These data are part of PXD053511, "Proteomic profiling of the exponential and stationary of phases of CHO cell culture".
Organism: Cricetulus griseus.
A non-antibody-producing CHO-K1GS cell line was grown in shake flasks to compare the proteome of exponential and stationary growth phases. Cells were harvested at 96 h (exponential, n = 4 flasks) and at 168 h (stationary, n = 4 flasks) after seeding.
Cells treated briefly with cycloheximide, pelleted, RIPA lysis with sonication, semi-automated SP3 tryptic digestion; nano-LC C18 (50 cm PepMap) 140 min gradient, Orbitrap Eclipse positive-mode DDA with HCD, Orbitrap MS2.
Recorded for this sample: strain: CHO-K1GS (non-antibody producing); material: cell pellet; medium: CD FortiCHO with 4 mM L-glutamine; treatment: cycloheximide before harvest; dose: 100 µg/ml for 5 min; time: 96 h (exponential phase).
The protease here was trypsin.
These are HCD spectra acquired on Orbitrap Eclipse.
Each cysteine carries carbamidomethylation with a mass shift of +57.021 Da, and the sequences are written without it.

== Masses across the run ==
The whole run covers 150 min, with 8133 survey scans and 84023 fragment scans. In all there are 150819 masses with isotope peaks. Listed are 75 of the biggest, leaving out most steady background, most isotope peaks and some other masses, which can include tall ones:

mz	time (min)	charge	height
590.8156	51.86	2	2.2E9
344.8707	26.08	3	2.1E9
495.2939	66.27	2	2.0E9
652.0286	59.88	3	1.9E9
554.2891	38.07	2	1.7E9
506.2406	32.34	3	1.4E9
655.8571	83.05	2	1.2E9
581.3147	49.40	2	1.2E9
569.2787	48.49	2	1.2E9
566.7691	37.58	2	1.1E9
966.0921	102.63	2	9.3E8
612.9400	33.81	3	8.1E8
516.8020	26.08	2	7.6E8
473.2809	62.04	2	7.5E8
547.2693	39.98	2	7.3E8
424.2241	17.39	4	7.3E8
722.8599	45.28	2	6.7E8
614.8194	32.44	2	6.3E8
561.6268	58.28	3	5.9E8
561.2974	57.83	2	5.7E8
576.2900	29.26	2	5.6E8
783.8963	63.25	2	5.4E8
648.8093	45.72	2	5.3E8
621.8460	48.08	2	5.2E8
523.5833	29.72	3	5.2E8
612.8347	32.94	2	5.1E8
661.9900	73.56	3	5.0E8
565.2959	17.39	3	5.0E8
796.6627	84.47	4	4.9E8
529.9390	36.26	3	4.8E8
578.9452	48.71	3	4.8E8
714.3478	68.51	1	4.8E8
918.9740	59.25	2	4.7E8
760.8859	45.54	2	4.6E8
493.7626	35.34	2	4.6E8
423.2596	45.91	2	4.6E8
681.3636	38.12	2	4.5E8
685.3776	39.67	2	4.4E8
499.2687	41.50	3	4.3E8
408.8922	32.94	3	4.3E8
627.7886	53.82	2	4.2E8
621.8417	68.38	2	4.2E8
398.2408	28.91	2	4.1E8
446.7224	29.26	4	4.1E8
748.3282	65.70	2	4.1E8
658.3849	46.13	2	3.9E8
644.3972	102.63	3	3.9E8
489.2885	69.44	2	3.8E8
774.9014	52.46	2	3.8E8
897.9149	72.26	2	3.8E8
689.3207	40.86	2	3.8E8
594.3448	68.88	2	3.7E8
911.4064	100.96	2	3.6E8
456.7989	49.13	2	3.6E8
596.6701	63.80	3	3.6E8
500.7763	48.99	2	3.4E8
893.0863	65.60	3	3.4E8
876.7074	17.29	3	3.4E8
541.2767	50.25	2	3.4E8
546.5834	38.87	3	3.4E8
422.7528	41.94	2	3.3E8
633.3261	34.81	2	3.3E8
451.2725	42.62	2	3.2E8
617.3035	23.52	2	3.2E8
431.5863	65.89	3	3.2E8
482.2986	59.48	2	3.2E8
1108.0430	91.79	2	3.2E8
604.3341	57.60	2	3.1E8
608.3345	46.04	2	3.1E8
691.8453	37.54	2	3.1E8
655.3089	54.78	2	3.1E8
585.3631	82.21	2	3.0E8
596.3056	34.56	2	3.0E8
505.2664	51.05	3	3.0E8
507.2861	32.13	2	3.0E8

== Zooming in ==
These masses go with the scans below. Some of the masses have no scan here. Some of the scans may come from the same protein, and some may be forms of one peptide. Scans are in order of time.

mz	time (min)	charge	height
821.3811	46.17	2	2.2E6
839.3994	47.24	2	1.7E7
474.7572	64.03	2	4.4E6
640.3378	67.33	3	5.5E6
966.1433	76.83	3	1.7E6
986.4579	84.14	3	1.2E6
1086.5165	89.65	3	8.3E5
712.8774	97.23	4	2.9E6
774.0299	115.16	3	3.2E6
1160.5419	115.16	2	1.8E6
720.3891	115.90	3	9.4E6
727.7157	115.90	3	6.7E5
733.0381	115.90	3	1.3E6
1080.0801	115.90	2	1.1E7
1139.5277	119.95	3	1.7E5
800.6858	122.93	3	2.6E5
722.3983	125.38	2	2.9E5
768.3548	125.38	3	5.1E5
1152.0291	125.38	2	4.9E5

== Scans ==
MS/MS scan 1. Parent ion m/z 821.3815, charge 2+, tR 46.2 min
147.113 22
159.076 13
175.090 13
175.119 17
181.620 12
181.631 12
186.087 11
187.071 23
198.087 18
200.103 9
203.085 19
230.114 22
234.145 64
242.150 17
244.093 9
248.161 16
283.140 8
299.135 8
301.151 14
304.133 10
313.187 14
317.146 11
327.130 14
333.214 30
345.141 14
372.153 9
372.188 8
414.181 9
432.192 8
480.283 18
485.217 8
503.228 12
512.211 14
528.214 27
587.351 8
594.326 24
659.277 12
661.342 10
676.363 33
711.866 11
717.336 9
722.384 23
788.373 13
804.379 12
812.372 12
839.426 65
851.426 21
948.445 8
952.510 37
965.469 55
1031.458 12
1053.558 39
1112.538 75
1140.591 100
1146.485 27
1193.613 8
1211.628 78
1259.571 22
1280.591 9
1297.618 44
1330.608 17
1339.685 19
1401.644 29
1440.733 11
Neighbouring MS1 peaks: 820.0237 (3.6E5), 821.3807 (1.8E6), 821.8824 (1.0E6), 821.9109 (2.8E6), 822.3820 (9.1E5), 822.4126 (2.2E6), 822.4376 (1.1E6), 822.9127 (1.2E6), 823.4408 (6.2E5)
Explained peaks: 147.113: y1, 234.145: y2, 333.214: y3, 480.283: y4, 594.326: y5, 722.384: y6, 851.426: y7, 965.469: y8, 1112.538: y9, 1297.618: y11, 159.076: b2, 345.141: b4, 948.445: y8-NH3, 1280.591: y11-NH3, 198.087: b3-H2O, 327.130: b4-H2O, 512.211: b6-H2O, 659.277: b7-H2O, 317.146: a4, 812.372: precursor-H2O++, 244.093: internal GEG, 372.153: internal NEQ
Peptide: GTGEGQFNEQNFVSK, probability 99%
Protein: 3-oxoacyl-[acyl-carrier-protein] synthase, mitochondrial (Oxsm, A0A3L7GUM1)
Probably mixed in: MATQASTLYSNNITK/2 at m/z 821.91, with 203.085: b2, 248.161: y2, 304.133: b3, 432.192: b4, 503.228: b5, 676.363: y6, 839.426: y7, 952.510: y8, 1053.558: y9, 1140.591: y10, 1211.628: y11, 1339.685: y12, 1440.733: y13

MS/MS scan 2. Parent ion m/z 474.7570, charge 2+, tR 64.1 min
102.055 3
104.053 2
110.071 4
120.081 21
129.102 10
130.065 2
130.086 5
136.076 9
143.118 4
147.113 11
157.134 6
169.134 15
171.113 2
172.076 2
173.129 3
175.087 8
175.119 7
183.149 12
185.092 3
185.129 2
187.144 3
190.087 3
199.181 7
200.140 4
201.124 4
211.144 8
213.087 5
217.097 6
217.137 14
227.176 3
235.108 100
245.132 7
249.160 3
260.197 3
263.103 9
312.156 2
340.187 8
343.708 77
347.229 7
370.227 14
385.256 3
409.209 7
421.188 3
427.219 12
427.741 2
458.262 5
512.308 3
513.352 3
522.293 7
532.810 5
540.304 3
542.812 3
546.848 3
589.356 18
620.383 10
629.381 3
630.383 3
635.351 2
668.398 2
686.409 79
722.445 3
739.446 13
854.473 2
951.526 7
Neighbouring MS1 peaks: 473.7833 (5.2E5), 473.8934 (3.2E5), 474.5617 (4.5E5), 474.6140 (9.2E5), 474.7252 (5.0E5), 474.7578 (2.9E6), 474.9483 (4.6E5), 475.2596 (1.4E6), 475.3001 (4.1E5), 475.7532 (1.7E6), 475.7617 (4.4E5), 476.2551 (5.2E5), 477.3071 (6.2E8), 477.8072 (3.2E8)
Explained peaks: 147.113: y1, 260.197: y2, 347.229: y3, 589.356: y5, 686.409: y6, 343.708: y6++, 263.103: b2, 129.102: y1-H2O, 130.086: y1-NH3, 458.262: y4-H2O, 668.398: y6-H2O, 235.108: a2, 173.129: internal SI-CO, 183.149: internal PI-CO, 201.124: internal SI, 211.144: internal PI, 340.187: internal PIE, 427.219: internal PIES, 540.304: internal PIESI, 102.055: imm(E), 120.081: imm(F)
Peptide: DFPIESIK, probability 98%
Protein: Pinin (Pnn, A0A8C2M8W9)

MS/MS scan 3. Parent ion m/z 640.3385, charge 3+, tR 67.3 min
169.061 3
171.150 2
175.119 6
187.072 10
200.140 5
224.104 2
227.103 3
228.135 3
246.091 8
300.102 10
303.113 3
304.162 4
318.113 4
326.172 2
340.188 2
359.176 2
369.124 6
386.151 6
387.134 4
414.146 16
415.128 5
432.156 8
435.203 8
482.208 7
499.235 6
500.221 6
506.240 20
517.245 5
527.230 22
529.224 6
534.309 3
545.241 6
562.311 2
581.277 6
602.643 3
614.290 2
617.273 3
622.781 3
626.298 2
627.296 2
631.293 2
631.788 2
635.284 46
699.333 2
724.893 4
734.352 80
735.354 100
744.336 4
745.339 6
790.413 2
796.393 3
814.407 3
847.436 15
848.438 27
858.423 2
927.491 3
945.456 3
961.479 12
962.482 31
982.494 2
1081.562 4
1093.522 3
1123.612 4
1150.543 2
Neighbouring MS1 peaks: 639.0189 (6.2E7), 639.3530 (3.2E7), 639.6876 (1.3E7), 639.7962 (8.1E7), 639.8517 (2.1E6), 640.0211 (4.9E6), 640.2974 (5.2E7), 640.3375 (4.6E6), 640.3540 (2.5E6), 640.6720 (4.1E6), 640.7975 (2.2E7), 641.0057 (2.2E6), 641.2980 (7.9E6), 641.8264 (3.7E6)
Explained peaks: 614.290: y5, 814.407: y7, 927.491: y8, 1123.612: y10, 562.311: y10++, 724.893: y13++, 790.413: y14++, 602.643: y16+++, 340.188: b3, 796.393: b7
Peptide: LPEMPVEPVLTVHSENK, probability 90%
Protein: Pinin (Pnn, A0A8C2M8W9)
Probably mixed in: EGMNIVEAMER/2 at m/z 639.80, with 175.119: y1, 187.072: b2, 304.162: y2, 318.113: b3, 432.156: b4, 435.203: y3, 506.240: y4, 545.241: b5, 635.284: y5, 734.352: y6, 847.436: y7, 961.479: y8

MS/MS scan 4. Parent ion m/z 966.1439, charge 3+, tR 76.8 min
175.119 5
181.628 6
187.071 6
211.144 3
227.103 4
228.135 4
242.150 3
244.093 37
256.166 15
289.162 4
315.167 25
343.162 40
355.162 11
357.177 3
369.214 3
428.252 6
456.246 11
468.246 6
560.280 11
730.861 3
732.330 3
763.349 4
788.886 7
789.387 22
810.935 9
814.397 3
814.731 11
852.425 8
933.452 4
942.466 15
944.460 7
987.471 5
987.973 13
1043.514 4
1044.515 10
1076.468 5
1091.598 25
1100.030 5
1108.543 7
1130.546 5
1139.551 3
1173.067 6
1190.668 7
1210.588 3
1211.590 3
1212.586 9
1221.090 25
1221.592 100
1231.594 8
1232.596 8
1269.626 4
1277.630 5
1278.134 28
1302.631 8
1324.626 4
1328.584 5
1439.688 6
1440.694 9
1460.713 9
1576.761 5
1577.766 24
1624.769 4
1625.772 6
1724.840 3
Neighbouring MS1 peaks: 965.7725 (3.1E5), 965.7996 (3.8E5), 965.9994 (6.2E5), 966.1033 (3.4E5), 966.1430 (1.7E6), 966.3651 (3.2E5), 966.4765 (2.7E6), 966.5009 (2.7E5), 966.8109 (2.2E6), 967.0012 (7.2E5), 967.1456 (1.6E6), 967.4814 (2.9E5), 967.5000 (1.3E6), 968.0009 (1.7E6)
Explained peaks: 175.119: y1, 289.162: y2, 560.280: y5, 732.330: y7, 942.466: y9, 1043.514: y10, 1130.546: y11, 1231.594: y12, 1302.631: y13, 1439.688: y14, 1624.769: y16, 987.471: y19++, 1221.090: y23++, 1277.630: y24++, 187.071: b2, 244.093: b3, 343.162: b4, 456.246: b5, 1212.586: y23-NH3++, 1440.694: b14-NH3, 1577.766: b15-NH3, 788.886: b15-H2O++, 789.387: b15-NH3++, 315.167: a4, 428.252: a5, 211.144: internal LP, 227.103: internal PE, 228.135: internal AGV, 242.150: internal QI, 355.162: internal PEQ, 357.177: internal LGDA, 369.214: internal TPLG, 468.246: internal LPEQ, 1232.596: y12 13C, 1625.772: y16 13C
Peptide: DAGVLPEQISYVNAHATSTPLGDAAENR, probability 99%
Protein: 3-oxoacyl-[acyl-carrier-protein] synthase, mitochondrial (Oxsm, A0A3L7GUM1)

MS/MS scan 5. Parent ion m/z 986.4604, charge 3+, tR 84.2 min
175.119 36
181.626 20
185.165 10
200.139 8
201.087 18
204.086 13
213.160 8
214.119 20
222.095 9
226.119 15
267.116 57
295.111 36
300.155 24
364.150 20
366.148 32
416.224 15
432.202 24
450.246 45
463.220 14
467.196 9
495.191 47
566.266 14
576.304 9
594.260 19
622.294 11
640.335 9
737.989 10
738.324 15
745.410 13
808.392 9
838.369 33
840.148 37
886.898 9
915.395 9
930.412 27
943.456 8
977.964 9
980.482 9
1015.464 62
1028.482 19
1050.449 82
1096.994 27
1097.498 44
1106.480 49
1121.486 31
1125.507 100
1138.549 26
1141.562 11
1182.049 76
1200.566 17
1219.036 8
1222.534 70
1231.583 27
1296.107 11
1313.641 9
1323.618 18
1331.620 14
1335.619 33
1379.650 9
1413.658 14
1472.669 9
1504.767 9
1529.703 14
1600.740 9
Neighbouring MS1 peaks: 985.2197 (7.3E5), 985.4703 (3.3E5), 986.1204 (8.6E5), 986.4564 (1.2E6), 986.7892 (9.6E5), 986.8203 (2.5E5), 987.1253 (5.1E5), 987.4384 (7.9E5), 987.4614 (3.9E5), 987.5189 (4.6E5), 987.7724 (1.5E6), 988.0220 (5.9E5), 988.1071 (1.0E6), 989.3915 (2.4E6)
Explained peaks: 175.119: y1, 450.246: y4, 622.294: y6, 838.369: y8, 1050.449: y10, 1121.486: y11, 1222.534: y12, 1335.619: y13, 1472.669: y14, 1529.703: y15, 1600.740: y16, 886.898: y18++, 930.412: y19++, 1015.464: y21++, 1096.994: y22++, 1125.507: y23++, 1182.049: y24++, 1231.583: y25++, 1296.107: y26++, 1331.620: y27++, 295.111: b2, 366.148: b3, 495.191: b4, 594.260: b5, 267.116: a2, 467.196: a4, 566.266: a5, 185.165: internal VL-CO, 201.087: internal AE, 213.160: internal VL, 300.155: internal AEV, 364.150: internal YAE, 463.220: internal YAEV, 1097.498: y22++ 13C
Peptide: MYAEVLGYGLSGDAGHITAPDSEGDGAFR at M+1, probability 99%
Protein: 3-oxoacyl-[acyl-carrier-protein] synthase, mitochondrial (Oxsm, A0A3L7GUM1)

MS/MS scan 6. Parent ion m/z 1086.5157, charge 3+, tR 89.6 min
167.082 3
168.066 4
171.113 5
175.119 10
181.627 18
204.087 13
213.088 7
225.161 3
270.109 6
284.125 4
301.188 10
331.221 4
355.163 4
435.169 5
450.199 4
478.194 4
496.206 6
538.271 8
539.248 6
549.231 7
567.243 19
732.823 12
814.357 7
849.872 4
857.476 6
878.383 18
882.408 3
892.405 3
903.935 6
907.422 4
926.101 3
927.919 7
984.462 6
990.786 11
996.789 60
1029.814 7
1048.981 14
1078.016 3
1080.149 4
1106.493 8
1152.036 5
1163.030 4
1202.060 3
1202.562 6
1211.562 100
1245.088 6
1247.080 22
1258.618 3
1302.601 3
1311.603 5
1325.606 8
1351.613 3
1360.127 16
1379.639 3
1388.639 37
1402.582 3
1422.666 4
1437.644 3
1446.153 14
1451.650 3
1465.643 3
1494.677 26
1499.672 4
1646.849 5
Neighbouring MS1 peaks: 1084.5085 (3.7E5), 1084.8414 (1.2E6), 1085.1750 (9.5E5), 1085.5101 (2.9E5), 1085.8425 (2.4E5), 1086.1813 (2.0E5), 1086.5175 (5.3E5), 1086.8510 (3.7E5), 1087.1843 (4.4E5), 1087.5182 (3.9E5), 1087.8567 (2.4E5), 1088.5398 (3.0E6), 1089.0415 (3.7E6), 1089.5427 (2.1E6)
Explained peaks: 175.119: y1, 331.221: y2, 732.823: y11++, 814.357: y12++, 849.872: y13++, 878.383: y14++, 927.919: y15++, 984.462: y16++, 1048.981: y17++, 1106.493: y18++, 1163.030: y19++, 1211.562: y20++, 1247.080: y21++, 1311.603: y22++, 1360.127: y23++, 1388.639: y24++, 1446.153: y25++, 1494.677: y26++, 996.789: y26+++, 1029.814: y27+++, 171.113: b2, 1202.562: y20-H2O++, 1302.601: y22-H2O++, 1351.613: y23-NH3++, 1379.639: y24-H2O++, 1437.644: y25-NH3++, 213.088: internal PD, 270.109: internal PDG, 284.125: internal GPE, 355.163: internal GPEA, 496.206: internal PDGPE, 567.243: internal PDGPEA
Peptide: LGVPDGPEAPLDELVGAYPNYNEEEEERR, probability 99%
Protein: Protein unc-93 homolog B1 (Unc93b1, A0A8C2MKT0)

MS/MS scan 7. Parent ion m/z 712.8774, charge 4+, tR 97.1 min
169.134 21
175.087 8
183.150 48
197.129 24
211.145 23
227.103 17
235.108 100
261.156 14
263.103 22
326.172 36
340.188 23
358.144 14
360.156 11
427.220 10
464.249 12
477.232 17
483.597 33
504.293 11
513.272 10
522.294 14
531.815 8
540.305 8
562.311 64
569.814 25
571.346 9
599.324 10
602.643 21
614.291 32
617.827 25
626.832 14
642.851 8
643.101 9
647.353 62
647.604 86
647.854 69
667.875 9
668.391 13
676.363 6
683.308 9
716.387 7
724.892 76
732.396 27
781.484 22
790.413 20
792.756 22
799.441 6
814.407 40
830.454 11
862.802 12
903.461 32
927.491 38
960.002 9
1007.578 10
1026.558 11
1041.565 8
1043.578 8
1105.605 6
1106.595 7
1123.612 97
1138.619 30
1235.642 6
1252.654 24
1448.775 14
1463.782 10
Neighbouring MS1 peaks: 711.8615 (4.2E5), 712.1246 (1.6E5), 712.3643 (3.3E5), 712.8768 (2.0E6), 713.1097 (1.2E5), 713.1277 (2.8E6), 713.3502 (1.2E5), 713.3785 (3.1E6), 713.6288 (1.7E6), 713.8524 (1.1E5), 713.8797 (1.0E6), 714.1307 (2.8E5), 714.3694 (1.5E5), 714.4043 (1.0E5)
Compared with scan 3, this peptide measures about 929.49 Da heavier. Shared peaks include scan 3's y5, y7, y8, y10, y10++, y13++, y14++ and y16+++.
Explained peaks: 261.156: y2, 477.232: y4, 614.291: y5, 814.407: y7, 927.491: y8, 464.249: y8++, 1026.558: y9, 1123.612: y10, 562.311: y10++, 1252.654: y11, 626.832: y11++, 676.363: y12++, 1448.775: y13, 724.892: y13++, 483.597: y13+++, 790.413: y14++, 903.461: y16++, 602.643: y16+++, 960.002: y17++, 792.756: y21+++, 830.454: y22+++, 862.802: y23+++, 647.353: y23++++, 263.103: b2, 360.156: b3, 1043.578: b9, 522.294: b9++, 1105.605: y10-H2O, 1106.595: y10-NH3, 617.827: y11-H2O++, 235.108: a2, 169.134: internal PV-CO, 183.150: internal PI-CO, 197.129: internal PV, 211.145: internal PI, 227.103: internal PE, 326.172: internal PVE, 340.188: internal PIE, 358.144: internal PEM, 427.220: internal PIES, 540.305: internal PIESI, 683.308: internal PEMPVE, 647.604: y23++++ 13C, 647.854: y23++++ 13C2
Peptide: DFPIESIKLPEMPVEPVLTVHSENK, probability 99%
Protein: Pinin (Pnn, A0A8C2M8W9)

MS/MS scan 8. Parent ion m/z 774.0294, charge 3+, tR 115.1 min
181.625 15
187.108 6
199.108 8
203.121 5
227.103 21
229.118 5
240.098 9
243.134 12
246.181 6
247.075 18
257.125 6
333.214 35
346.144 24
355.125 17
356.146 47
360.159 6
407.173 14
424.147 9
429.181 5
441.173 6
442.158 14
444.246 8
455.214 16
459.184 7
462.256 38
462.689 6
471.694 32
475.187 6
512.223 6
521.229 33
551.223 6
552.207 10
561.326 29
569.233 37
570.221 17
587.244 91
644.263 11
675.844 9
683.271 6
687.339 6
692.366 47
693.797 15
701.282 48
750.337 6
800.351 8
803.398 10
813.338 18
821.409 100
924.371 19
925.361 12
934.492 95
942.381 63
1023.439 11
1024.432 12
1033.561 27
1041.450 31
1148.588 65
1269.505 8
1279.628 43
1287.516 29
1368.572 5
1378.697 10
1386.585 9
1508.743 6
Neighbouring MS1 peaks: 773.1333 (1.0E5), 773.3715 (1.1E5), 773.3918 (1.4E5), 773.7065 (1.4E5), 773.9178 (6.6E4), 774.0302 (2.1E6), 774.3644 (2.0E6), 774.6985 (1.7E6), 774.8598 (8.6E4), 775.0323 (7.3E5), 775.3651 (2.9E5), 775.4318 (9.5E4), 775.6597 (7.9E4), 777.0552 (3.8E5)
Explained peaks: 246.181: y2, 333.214: y3, 462.256: y4, 561.326: y5, 692.366: y6, 821.409: y7, 934.492: y8, 1033.561: y9, 1148.588: y10, 1279.628: y11, 1378.697: y12, 257.125: b2, 459.184: b4, 587.244: b5, 813.338: b7, 942.381: b8, 1041.450: b9, 1287.516: b11, 1386.585: b12, 444.246: y4-H2O, 803.398: y7-H2O, 240.098: b2-NH3, 355.125: b3-NH3, 441.173: b4-H2O, 442.158: b4-NH3, 569.233: b5-H2O, 570.221: b5-NH3, 924.371: b8-H2O, 925.361: b8-NH3, 1023.439: b9-H2O, 1024.432: b9-NH3, 1269.505: b11-H2O, 1368.572: b12-H2O, 187.108: internal SV, 199.108: internal PE-CO, 227.103: internal PE, 229.118: internal EV, 243.134: internal LE, 247.075: internal MD, 346.144: internal VMD, 356.146: internal PEE, 360.159: internal EVM, 455.214: internal PEEV, 475.187: internal EVMD, 701.282: internal PEEVMD
Peptide: QQDSQPEEVMDVLEMVESVK, probability 99%
Protein: Pinin (Pnn, A0A8C2M8W9)

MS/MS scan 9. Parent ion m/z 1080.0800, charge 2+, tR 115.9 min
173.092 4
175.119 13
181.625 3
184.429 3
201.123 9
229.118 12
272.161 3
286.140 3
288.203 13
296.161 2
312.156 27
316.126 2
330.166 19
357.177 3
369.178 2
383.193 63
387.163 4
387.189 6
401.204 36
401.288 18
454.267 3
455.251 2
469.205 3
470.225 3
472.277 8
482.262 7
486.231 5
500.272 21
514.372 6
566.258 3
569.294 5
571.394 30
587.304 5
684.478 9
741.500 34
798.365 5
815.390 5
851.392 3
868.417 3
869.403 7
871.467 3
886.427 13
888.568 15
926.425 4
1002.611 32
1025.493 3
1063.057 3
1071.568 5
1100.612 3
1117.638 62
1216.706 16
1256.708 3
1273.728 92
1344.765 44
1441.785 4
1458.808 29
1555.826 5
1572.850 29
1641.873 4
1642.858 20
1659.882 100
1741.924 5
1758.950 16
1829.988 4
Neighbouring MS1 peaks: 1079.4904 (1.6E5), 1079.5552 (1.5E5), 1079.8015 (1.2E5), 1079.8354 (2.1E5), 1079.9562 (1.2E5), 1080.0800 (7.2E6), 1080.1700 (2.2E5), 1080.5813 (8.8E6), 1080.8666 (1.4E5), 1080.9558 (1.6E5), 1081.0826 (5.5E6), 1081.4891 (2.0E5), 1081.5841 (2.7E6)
Explained peaks: 175.119: y1, 288.203: y2, 401.288: y3, 514.372: y4, 571.394: y5, 684.478: y6, 741.500: y7, 888.568: y8, 1002.611: y9, 1117.638: y10, 1216.706: y11, 1273.728: y12, 1344.765: y13, 1458.808: y14, 1572.850: y15, 1659.882: y16, 1758.950: y17, 1829.988: y18, 229.118: b2, 330.166: b3, 401.204: b4, 500.272: b5, 587.304: b6, 815.390: b8, 886.427: b9, 1100.612: y10-NH3, 1256.708: y12-NH3, 1441.785: y14-NH3, 1555.826: y15-NH3, 1641.873: y16-H2O, 1642.858: y16-NH3, 1741.924: y17-NH3, 871.467: y17-NH3++, 312.156: b3-H2O, 383.193: b4-H2O, 482.262: b5-H2O, 569.294: b6-H2O, 798.365: b8-NH3, 868.417: b9-H2O, 869.403: b9-NH3, 926.425: b10-NH3, 1025.493: b11-NH3, 201.123: a2, 472.277: a5, 1071.568: precursor-NH3++, 173.092: internal TA, 272.161: internal TAV, 316.126: internal SNN, 387.163: internal SNNA
Peptide: DLTAVSNNAGVDNFGLGLLLR, probability 99%
Protein: Succinyl-CoA:3-ketoacid-coenzyme A transferase (Oxct1, G3HHF3)

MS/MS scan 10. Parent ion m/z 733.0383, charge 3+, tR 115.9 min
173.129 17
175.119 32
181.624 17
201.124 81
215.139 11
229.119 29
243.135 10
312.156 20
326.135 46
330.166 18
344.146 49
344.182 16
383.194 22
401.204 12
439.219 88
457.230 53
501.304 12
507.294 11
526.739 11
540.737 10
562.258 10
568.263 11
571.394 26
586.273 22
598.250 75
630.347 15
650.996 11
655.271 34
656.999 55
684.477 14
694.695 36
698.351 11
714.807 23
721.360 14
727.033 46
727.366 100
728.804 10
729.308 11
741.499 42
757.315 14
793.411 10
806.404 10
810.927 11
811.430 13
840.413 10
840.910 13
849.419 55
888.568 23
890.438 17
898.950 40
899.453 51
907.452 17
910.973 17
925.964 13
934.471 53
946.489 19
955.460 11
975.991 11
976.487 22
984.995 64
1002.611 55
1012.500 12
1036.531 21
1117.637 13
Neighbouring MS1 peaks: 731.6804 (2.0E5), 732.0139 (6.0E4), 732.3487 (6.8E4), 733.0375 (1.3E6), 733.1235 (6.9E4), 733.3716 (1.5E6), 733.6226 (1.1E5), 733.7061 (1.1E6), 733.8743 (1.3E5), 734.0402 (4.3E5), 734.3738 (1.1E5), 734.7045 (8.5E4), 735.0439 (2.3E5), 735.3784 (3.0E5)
Against scan 9, this peptide measures about 37.95 Da heavier. Shared peaks include scan 9's b3, b4, y1, y5, y6, y7, y8 and y9.
Explained peaks: 175.119: y1, 571.394: y5, 684.477: y6, 741.499: y7, 888.568: y8, 1002.611: y9, 849.419: y16++, 898.950: y17++, 934.471: y18++, 984.995: y19++, 656.999: y19+++, 694.695: y20+++, 229.119: b2, 330.166: b3, 401.204: b4, 840.413: y16-H2O++, 840.910: y16-NH3++, 890.438: y17-NH3++, 925.964: y18-NH3++, 975.991: y19-H2O++, 976.487: y19-NH3++, 312.156: b3-H2O, 383.194: b4-H2O, 201.124: a2, 727.033: precursor-H2O+++, 727.366: precursor-NH3+++, 215.139: internal LT, 899.453: y17++ 13C
Peptide: DLTAVSNNAGVDNFGLGLLLR plus a calcium ion in place of two protons (+37.947 Da), site not determined, probability 90%
Protein: Succinyl-CoA:3-ketoacid-coenzyme A transferase (Oxct1, G3HHF3)

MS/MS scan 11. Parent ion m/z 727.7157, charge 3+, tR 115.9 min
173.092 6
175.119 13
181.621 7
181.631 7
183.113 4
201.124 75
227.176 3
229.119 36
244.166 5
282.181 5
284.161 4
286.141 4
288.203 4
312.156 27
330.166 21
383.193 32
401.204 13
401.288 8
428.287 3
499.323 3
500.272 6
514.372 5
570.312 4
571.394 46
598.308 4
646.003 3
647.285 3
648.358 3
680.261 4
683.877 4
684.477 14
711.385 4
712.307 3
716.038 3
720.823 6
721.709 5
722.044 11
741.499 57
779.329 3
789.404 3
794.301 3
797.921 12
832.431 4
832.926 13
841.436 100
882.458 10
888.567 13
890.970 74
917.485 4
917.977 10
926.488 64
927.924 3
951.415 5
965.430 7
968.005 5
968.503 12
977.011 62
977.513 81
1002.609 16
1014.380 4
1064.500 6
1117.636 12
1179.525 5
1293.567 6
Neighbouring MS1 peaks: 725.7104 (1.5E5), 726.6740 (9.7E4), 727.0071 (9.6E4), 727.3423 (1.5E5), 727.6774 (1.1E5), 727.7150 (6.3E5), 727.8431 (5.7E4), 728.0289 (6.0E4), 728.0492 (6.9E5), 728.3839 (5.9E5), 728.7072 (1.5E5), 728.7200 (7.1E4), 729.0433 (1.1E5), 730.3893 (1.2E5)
Explained peaks: none
Peptide: unknown

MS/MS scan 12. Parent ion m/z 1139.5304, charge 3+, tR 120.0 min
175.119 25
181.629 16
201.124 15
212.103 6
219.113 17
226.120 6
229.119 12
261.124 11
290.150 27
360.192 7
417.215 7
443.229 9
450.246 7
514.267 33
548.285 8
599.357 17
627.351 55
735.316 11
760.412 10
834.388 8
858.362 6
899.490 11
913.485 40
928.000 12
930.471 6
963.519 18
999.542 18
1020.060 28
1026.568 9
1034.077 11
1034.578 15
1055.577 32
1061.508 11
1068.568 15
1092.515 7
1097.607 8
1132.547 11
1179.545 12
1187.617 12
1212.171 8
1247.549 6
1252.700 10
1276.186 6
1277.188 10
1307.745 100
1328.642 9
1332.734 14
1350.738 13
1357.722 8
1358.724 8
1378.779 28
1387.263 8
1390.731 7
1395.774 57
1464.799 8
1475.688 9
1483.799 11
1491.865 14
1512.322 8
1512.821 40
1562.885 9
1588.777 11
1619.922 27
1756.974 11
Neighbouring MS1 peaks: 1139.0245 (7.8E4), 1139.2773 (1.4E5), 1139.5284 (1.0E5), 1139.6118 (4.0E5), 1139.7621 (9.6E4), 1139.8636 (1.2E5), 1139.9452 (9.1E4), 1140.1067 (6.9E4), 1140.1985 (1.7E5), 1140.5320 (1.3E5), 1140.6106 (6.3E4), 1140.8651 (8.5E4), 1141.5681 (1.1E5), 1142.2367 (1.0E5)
Explained peaks: 735.316: y6, 834.388: y7, 1061.508: y9, 1132.547: y10, 1475.688: y13, 1588.777: y14, 858.362: b8, 1092.515: y19-H2O++
Peptide: QMGQEIGNELDEQNEIIDDLANLVENTDEK, probability 60%; other, probability 40%
Protein: Syntaxin-8 (Stx8, A0A9J7GCN9), if the peptide is right
Probably mixed in: DIYPYVIQELRPTLNELGISTPEELGLDKV/3 at m/z 1138.94, with 229.119: b2, 999.542: y9, 1187.617: y11, 1357.722: y13, 1390.731: b11

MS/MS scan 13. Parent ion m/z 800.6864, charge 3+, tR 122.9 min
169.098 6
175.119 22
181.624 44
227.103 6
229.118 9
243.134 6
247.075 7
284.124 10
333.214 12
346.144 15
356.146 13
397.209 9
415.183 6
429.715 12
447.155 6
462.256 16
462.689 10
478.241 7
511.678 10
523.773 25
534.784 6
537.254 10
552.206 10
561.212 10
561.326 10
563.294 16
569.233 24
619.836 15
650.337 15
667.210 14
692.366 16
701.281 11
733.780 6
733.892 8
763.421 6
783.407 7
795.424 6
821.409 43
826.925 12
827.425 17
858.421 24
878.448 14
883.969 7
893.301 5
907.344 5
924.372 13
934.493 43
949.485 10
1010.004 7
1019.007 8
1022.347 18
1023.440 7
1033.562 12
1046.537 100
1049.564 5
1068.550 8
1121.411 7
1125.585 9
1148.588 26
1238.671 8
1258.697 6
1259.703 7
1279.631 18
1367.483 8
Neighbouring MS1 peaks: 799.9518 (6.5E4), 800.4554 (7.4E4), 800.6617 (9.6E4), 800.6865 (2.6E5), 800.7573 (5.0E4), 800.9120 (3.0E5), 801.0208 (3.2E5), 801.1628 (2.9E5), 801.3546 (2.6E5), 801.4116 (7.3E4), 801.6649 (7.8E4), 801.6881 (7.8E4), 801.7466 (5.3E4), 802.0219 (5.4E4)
Compared with scan 8, this peptide measures about 79.97 Da heavier. Shared peaks include scan 8's y4, y5, y6, y7, y8, y9, y10 and y11. Shifted by that mass: that scan's b5 to 667.210, b7 to 893.301, b8 to 1022.347, b9 to 1121.411, b11 to 1367.483.
Explained peaks: 333.214: y3, 462.256: y4, 561.326: y5, 692.366: y6, 821.409: y7, 934.493: y8, 1033.562: y9, 1148.588: y10, 1279.631: y11, 667.210: b5, 893.301: b7, 1022.347: b8, 1121.411: b9, 1367.483: b11, 858.421: y15-H2O++, 569.233: b5-H3PO4, 924.372: b8-H3PO4, 1023.440: b9-H3PO4, 346.144: internal VMD, 356.146: internal PEE, 701.281: internal PEEVMD
Peptide: QQDS[+79.9663]QPEEVMDVLEMVESVK, probability 60%; other, probability 40%
Protein: Pinin (Pnn, A0A8C2M8W9), if the peptide is right

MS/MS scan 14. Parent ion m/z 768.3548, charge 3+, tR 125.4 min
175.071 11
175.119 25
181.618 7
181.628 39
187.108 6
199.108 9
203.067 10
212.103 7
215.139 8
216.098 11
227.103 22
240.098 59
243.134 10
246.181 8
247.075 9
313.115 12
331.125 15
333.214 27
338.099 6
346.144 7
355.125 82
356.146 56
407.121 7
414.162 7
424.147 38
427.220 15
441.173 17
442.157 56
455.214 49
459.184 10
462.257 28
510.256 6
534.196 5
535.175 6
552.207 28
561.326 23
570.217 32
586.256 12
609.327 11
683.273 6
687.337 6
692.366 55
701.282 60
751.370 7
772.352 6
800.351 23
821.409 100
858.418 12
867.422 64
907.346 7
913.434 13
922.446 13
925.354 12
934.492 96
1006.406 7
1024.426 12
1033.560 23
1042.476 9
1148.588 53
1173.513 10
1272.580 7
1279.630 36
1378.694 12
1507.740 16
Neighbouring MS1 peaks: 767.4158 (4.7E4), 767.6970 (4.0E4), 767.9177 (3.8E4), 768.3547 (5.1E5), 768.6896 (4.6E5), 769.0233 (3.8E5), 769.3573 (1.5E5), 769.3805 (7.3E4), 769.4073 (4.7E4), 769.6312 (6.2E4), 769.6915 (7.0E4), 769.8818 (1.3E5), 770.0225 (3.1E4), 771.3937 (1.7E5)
Relative to scan 8, the neutral mass is about 17.02 Da lighter. Recurring here: that scan's y5, y6, y7, y8, y9, y10, y11 and y12. Shifted by that mass: that scan's b2 to 240.098, b4 to 442.157, b5 to 570.217, b8 to 925.354, b9 to 1024.426.
Explained peaks: 246.181: y2, 333.214: y3, 462.257: y4, 561.326: y5, 692.366: y6, 821.409: y7, 934.492: y8, 1033.560: y9, 1148.588: y10, 1279.630: y11, 1378.694: y12, 1507.740: y13, 867.422: y15++, 240.098: b2, 355.125: b3, 442.157: b4, 570.217: b5, 925.354: b8, 1024.426: b9, 858.418: y15-H2O++, 922.446: y16-H2O++, 338.099: b3-NH3, 424.147: b4-H2O, 552.207: b5-H2O, 907.346: b8-H2O, 1006.406: b9-H2O, 212.103: a2, 414.162: a4, 175.071: internal DS-CO, 187.108: internal SV, 199.108: internal PE-CO, 203.067: internal DS, 215.139: internal LE-CO, 216.098: internal SQ, 227.103: internal PE, 243.134: internal LE, 247.075: internal MD, 313.115: internal QDS-H2O, 331.125: internal QDS, 346.144: internal VMD, 356.146: internal PEE, 455.214: internal PEEV, 459.184: internal QDSQ, 586.256: internal PEEVM, 701.282: internal PEEVMD
Peptide: [-17.0265]-QQDSQPEEVMDVLEMVESVK, probability 99%
Protein: Pinin (Pnn, A0A8C2M8W9)

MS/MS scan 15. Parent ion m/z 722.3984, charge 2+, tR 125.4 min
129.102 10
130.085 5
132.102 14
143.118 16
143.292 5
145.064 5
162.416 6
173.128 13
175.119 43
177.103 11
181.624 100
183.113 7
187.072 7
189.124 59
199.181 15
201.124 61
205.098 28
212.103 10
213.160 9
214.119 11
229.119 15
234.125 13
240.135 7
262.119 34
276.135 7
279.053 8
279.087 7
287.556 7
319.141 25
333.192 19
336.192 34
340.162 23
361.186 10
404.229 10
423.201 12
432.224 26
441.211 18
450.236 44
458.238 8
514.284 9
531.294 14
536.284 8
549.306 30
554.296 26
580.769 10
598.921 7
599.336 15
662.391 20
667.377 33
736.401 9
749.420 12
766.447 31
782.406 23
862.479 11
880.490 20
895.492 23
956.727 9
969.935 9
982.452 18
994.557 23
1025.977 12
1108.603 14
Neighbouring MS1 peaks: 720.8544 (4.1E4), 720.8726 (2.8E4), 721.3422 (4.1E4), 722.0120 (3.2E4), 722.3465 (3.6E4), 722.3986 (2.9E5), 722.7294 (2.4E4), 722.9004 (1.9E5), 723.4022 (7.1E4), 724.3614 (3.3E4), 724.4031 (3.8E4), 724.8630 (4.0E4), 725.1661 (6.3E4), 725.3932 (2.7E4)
Explained peaks: 132.102: y1, 189.124: y2, 336.192: y3, 450.236: y5, 549.306: y6, 662.391: y7, 229.119: b2, 782.406: b8, 895.492: b9, 994.557: b10, 1108.603: b12, 201.124: a2, 214.119: internal VGG, 262.119: internal GGF, 319.141: internal GGFG, 340.162: internal PNGA, 361.186: internal VGGF, 441.211: internal PNGAT, 554.296: internal PNGATL
Peptide: DIPNGATLLVGGFGL, probability 99%
Protein: Succinyl-CoA:3-ketoacid-coenzyme A transferase (Oxct1, G3HHF3)

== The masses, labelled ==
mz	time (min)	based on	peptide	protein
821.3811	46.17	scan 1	GTGEGQFNEQNFVSK	Oxsm
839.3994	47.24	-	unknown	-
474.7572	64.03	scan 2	DFPIESIK	Pnn
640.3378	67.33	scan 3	LPEMPVEPVLTVHSENK	Pnn
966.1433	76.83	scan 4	DAGVLPEQISYVNAHATSTPLGDAAENR	Oxsm
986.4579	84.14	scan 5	MYAEVLGYGLSGDAGHITAPDSEGDGAFR at M+1	Oxsm
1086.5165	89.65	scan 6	LGVPDGPEAPLDELVGAYPNYNEEEEERR	Unc93b1
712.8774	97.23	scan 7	DFPIESIKLPEMPVEPVLTVHSENK	Pnn
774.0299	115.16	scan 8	QQDSQPEEVMDVLEMVESVK	Pnn
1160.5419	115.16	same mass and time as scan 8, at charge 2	QQDSQPEEVMDVLEMVESVK	Pnn
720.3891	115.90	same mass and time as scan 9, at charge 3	DLTAVSNNAGVDNFGLGLLLR	Oxct1
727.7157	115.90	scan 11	unknown	-
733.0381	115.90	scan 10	DLTAVSNNAGVDNFGLGLLLR with a calcium ion in place of two protons (+37.947 Da); the site is not settled	Oxct1
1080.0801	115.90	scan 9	DLTAVSNNAGVDNFGLGLLLR	Oxct1
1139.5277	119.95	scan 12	QMGQEIGNELDEQNEIIDDLANLVENTDEK (uncertain)	Stx8, if the peptide is right
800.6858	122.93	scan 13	QQDS[+79.9663]QPEEVMDVLEMVESVK (uncertain)	Pnn, if the peptide is right
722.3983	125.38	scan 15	DIPNGATLLVGGFGL	Oxct1
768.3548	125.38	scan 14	[-17.0265]-QQDSQPEEVMDVLEMVESVK	Pnn
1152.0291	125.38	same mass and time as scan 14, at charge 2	[-17.0265]-QQDSQPEEVMDVLEMVESVK	Pnn

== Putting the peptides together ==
- Scans 1, 4 and 5: 3 peptides of 3-oxoacyl-[acyl-carrier-protein] synthase, mitochondrial (Oxsm, A0A3L7GUM1). These scans cover residues 95-109, 298-326 and 334-361 of its 459 residues.
- Scans 2, 3, 7, 8 and 14: 4 peptides of Pinin (Pnn, A0A8C2M8W9). These scans cover residues 378-397 and 538-562 of its 726 residues. Scan 13 may belong here too.
- Scans 9, 10 and 15: 2 peptides of Succinyl-CoA:3-ketoacid-coenzyme A transferase (Oxct1, G3HHF3). These scans cover residues 52-66 and 84-104 of its 520 residues.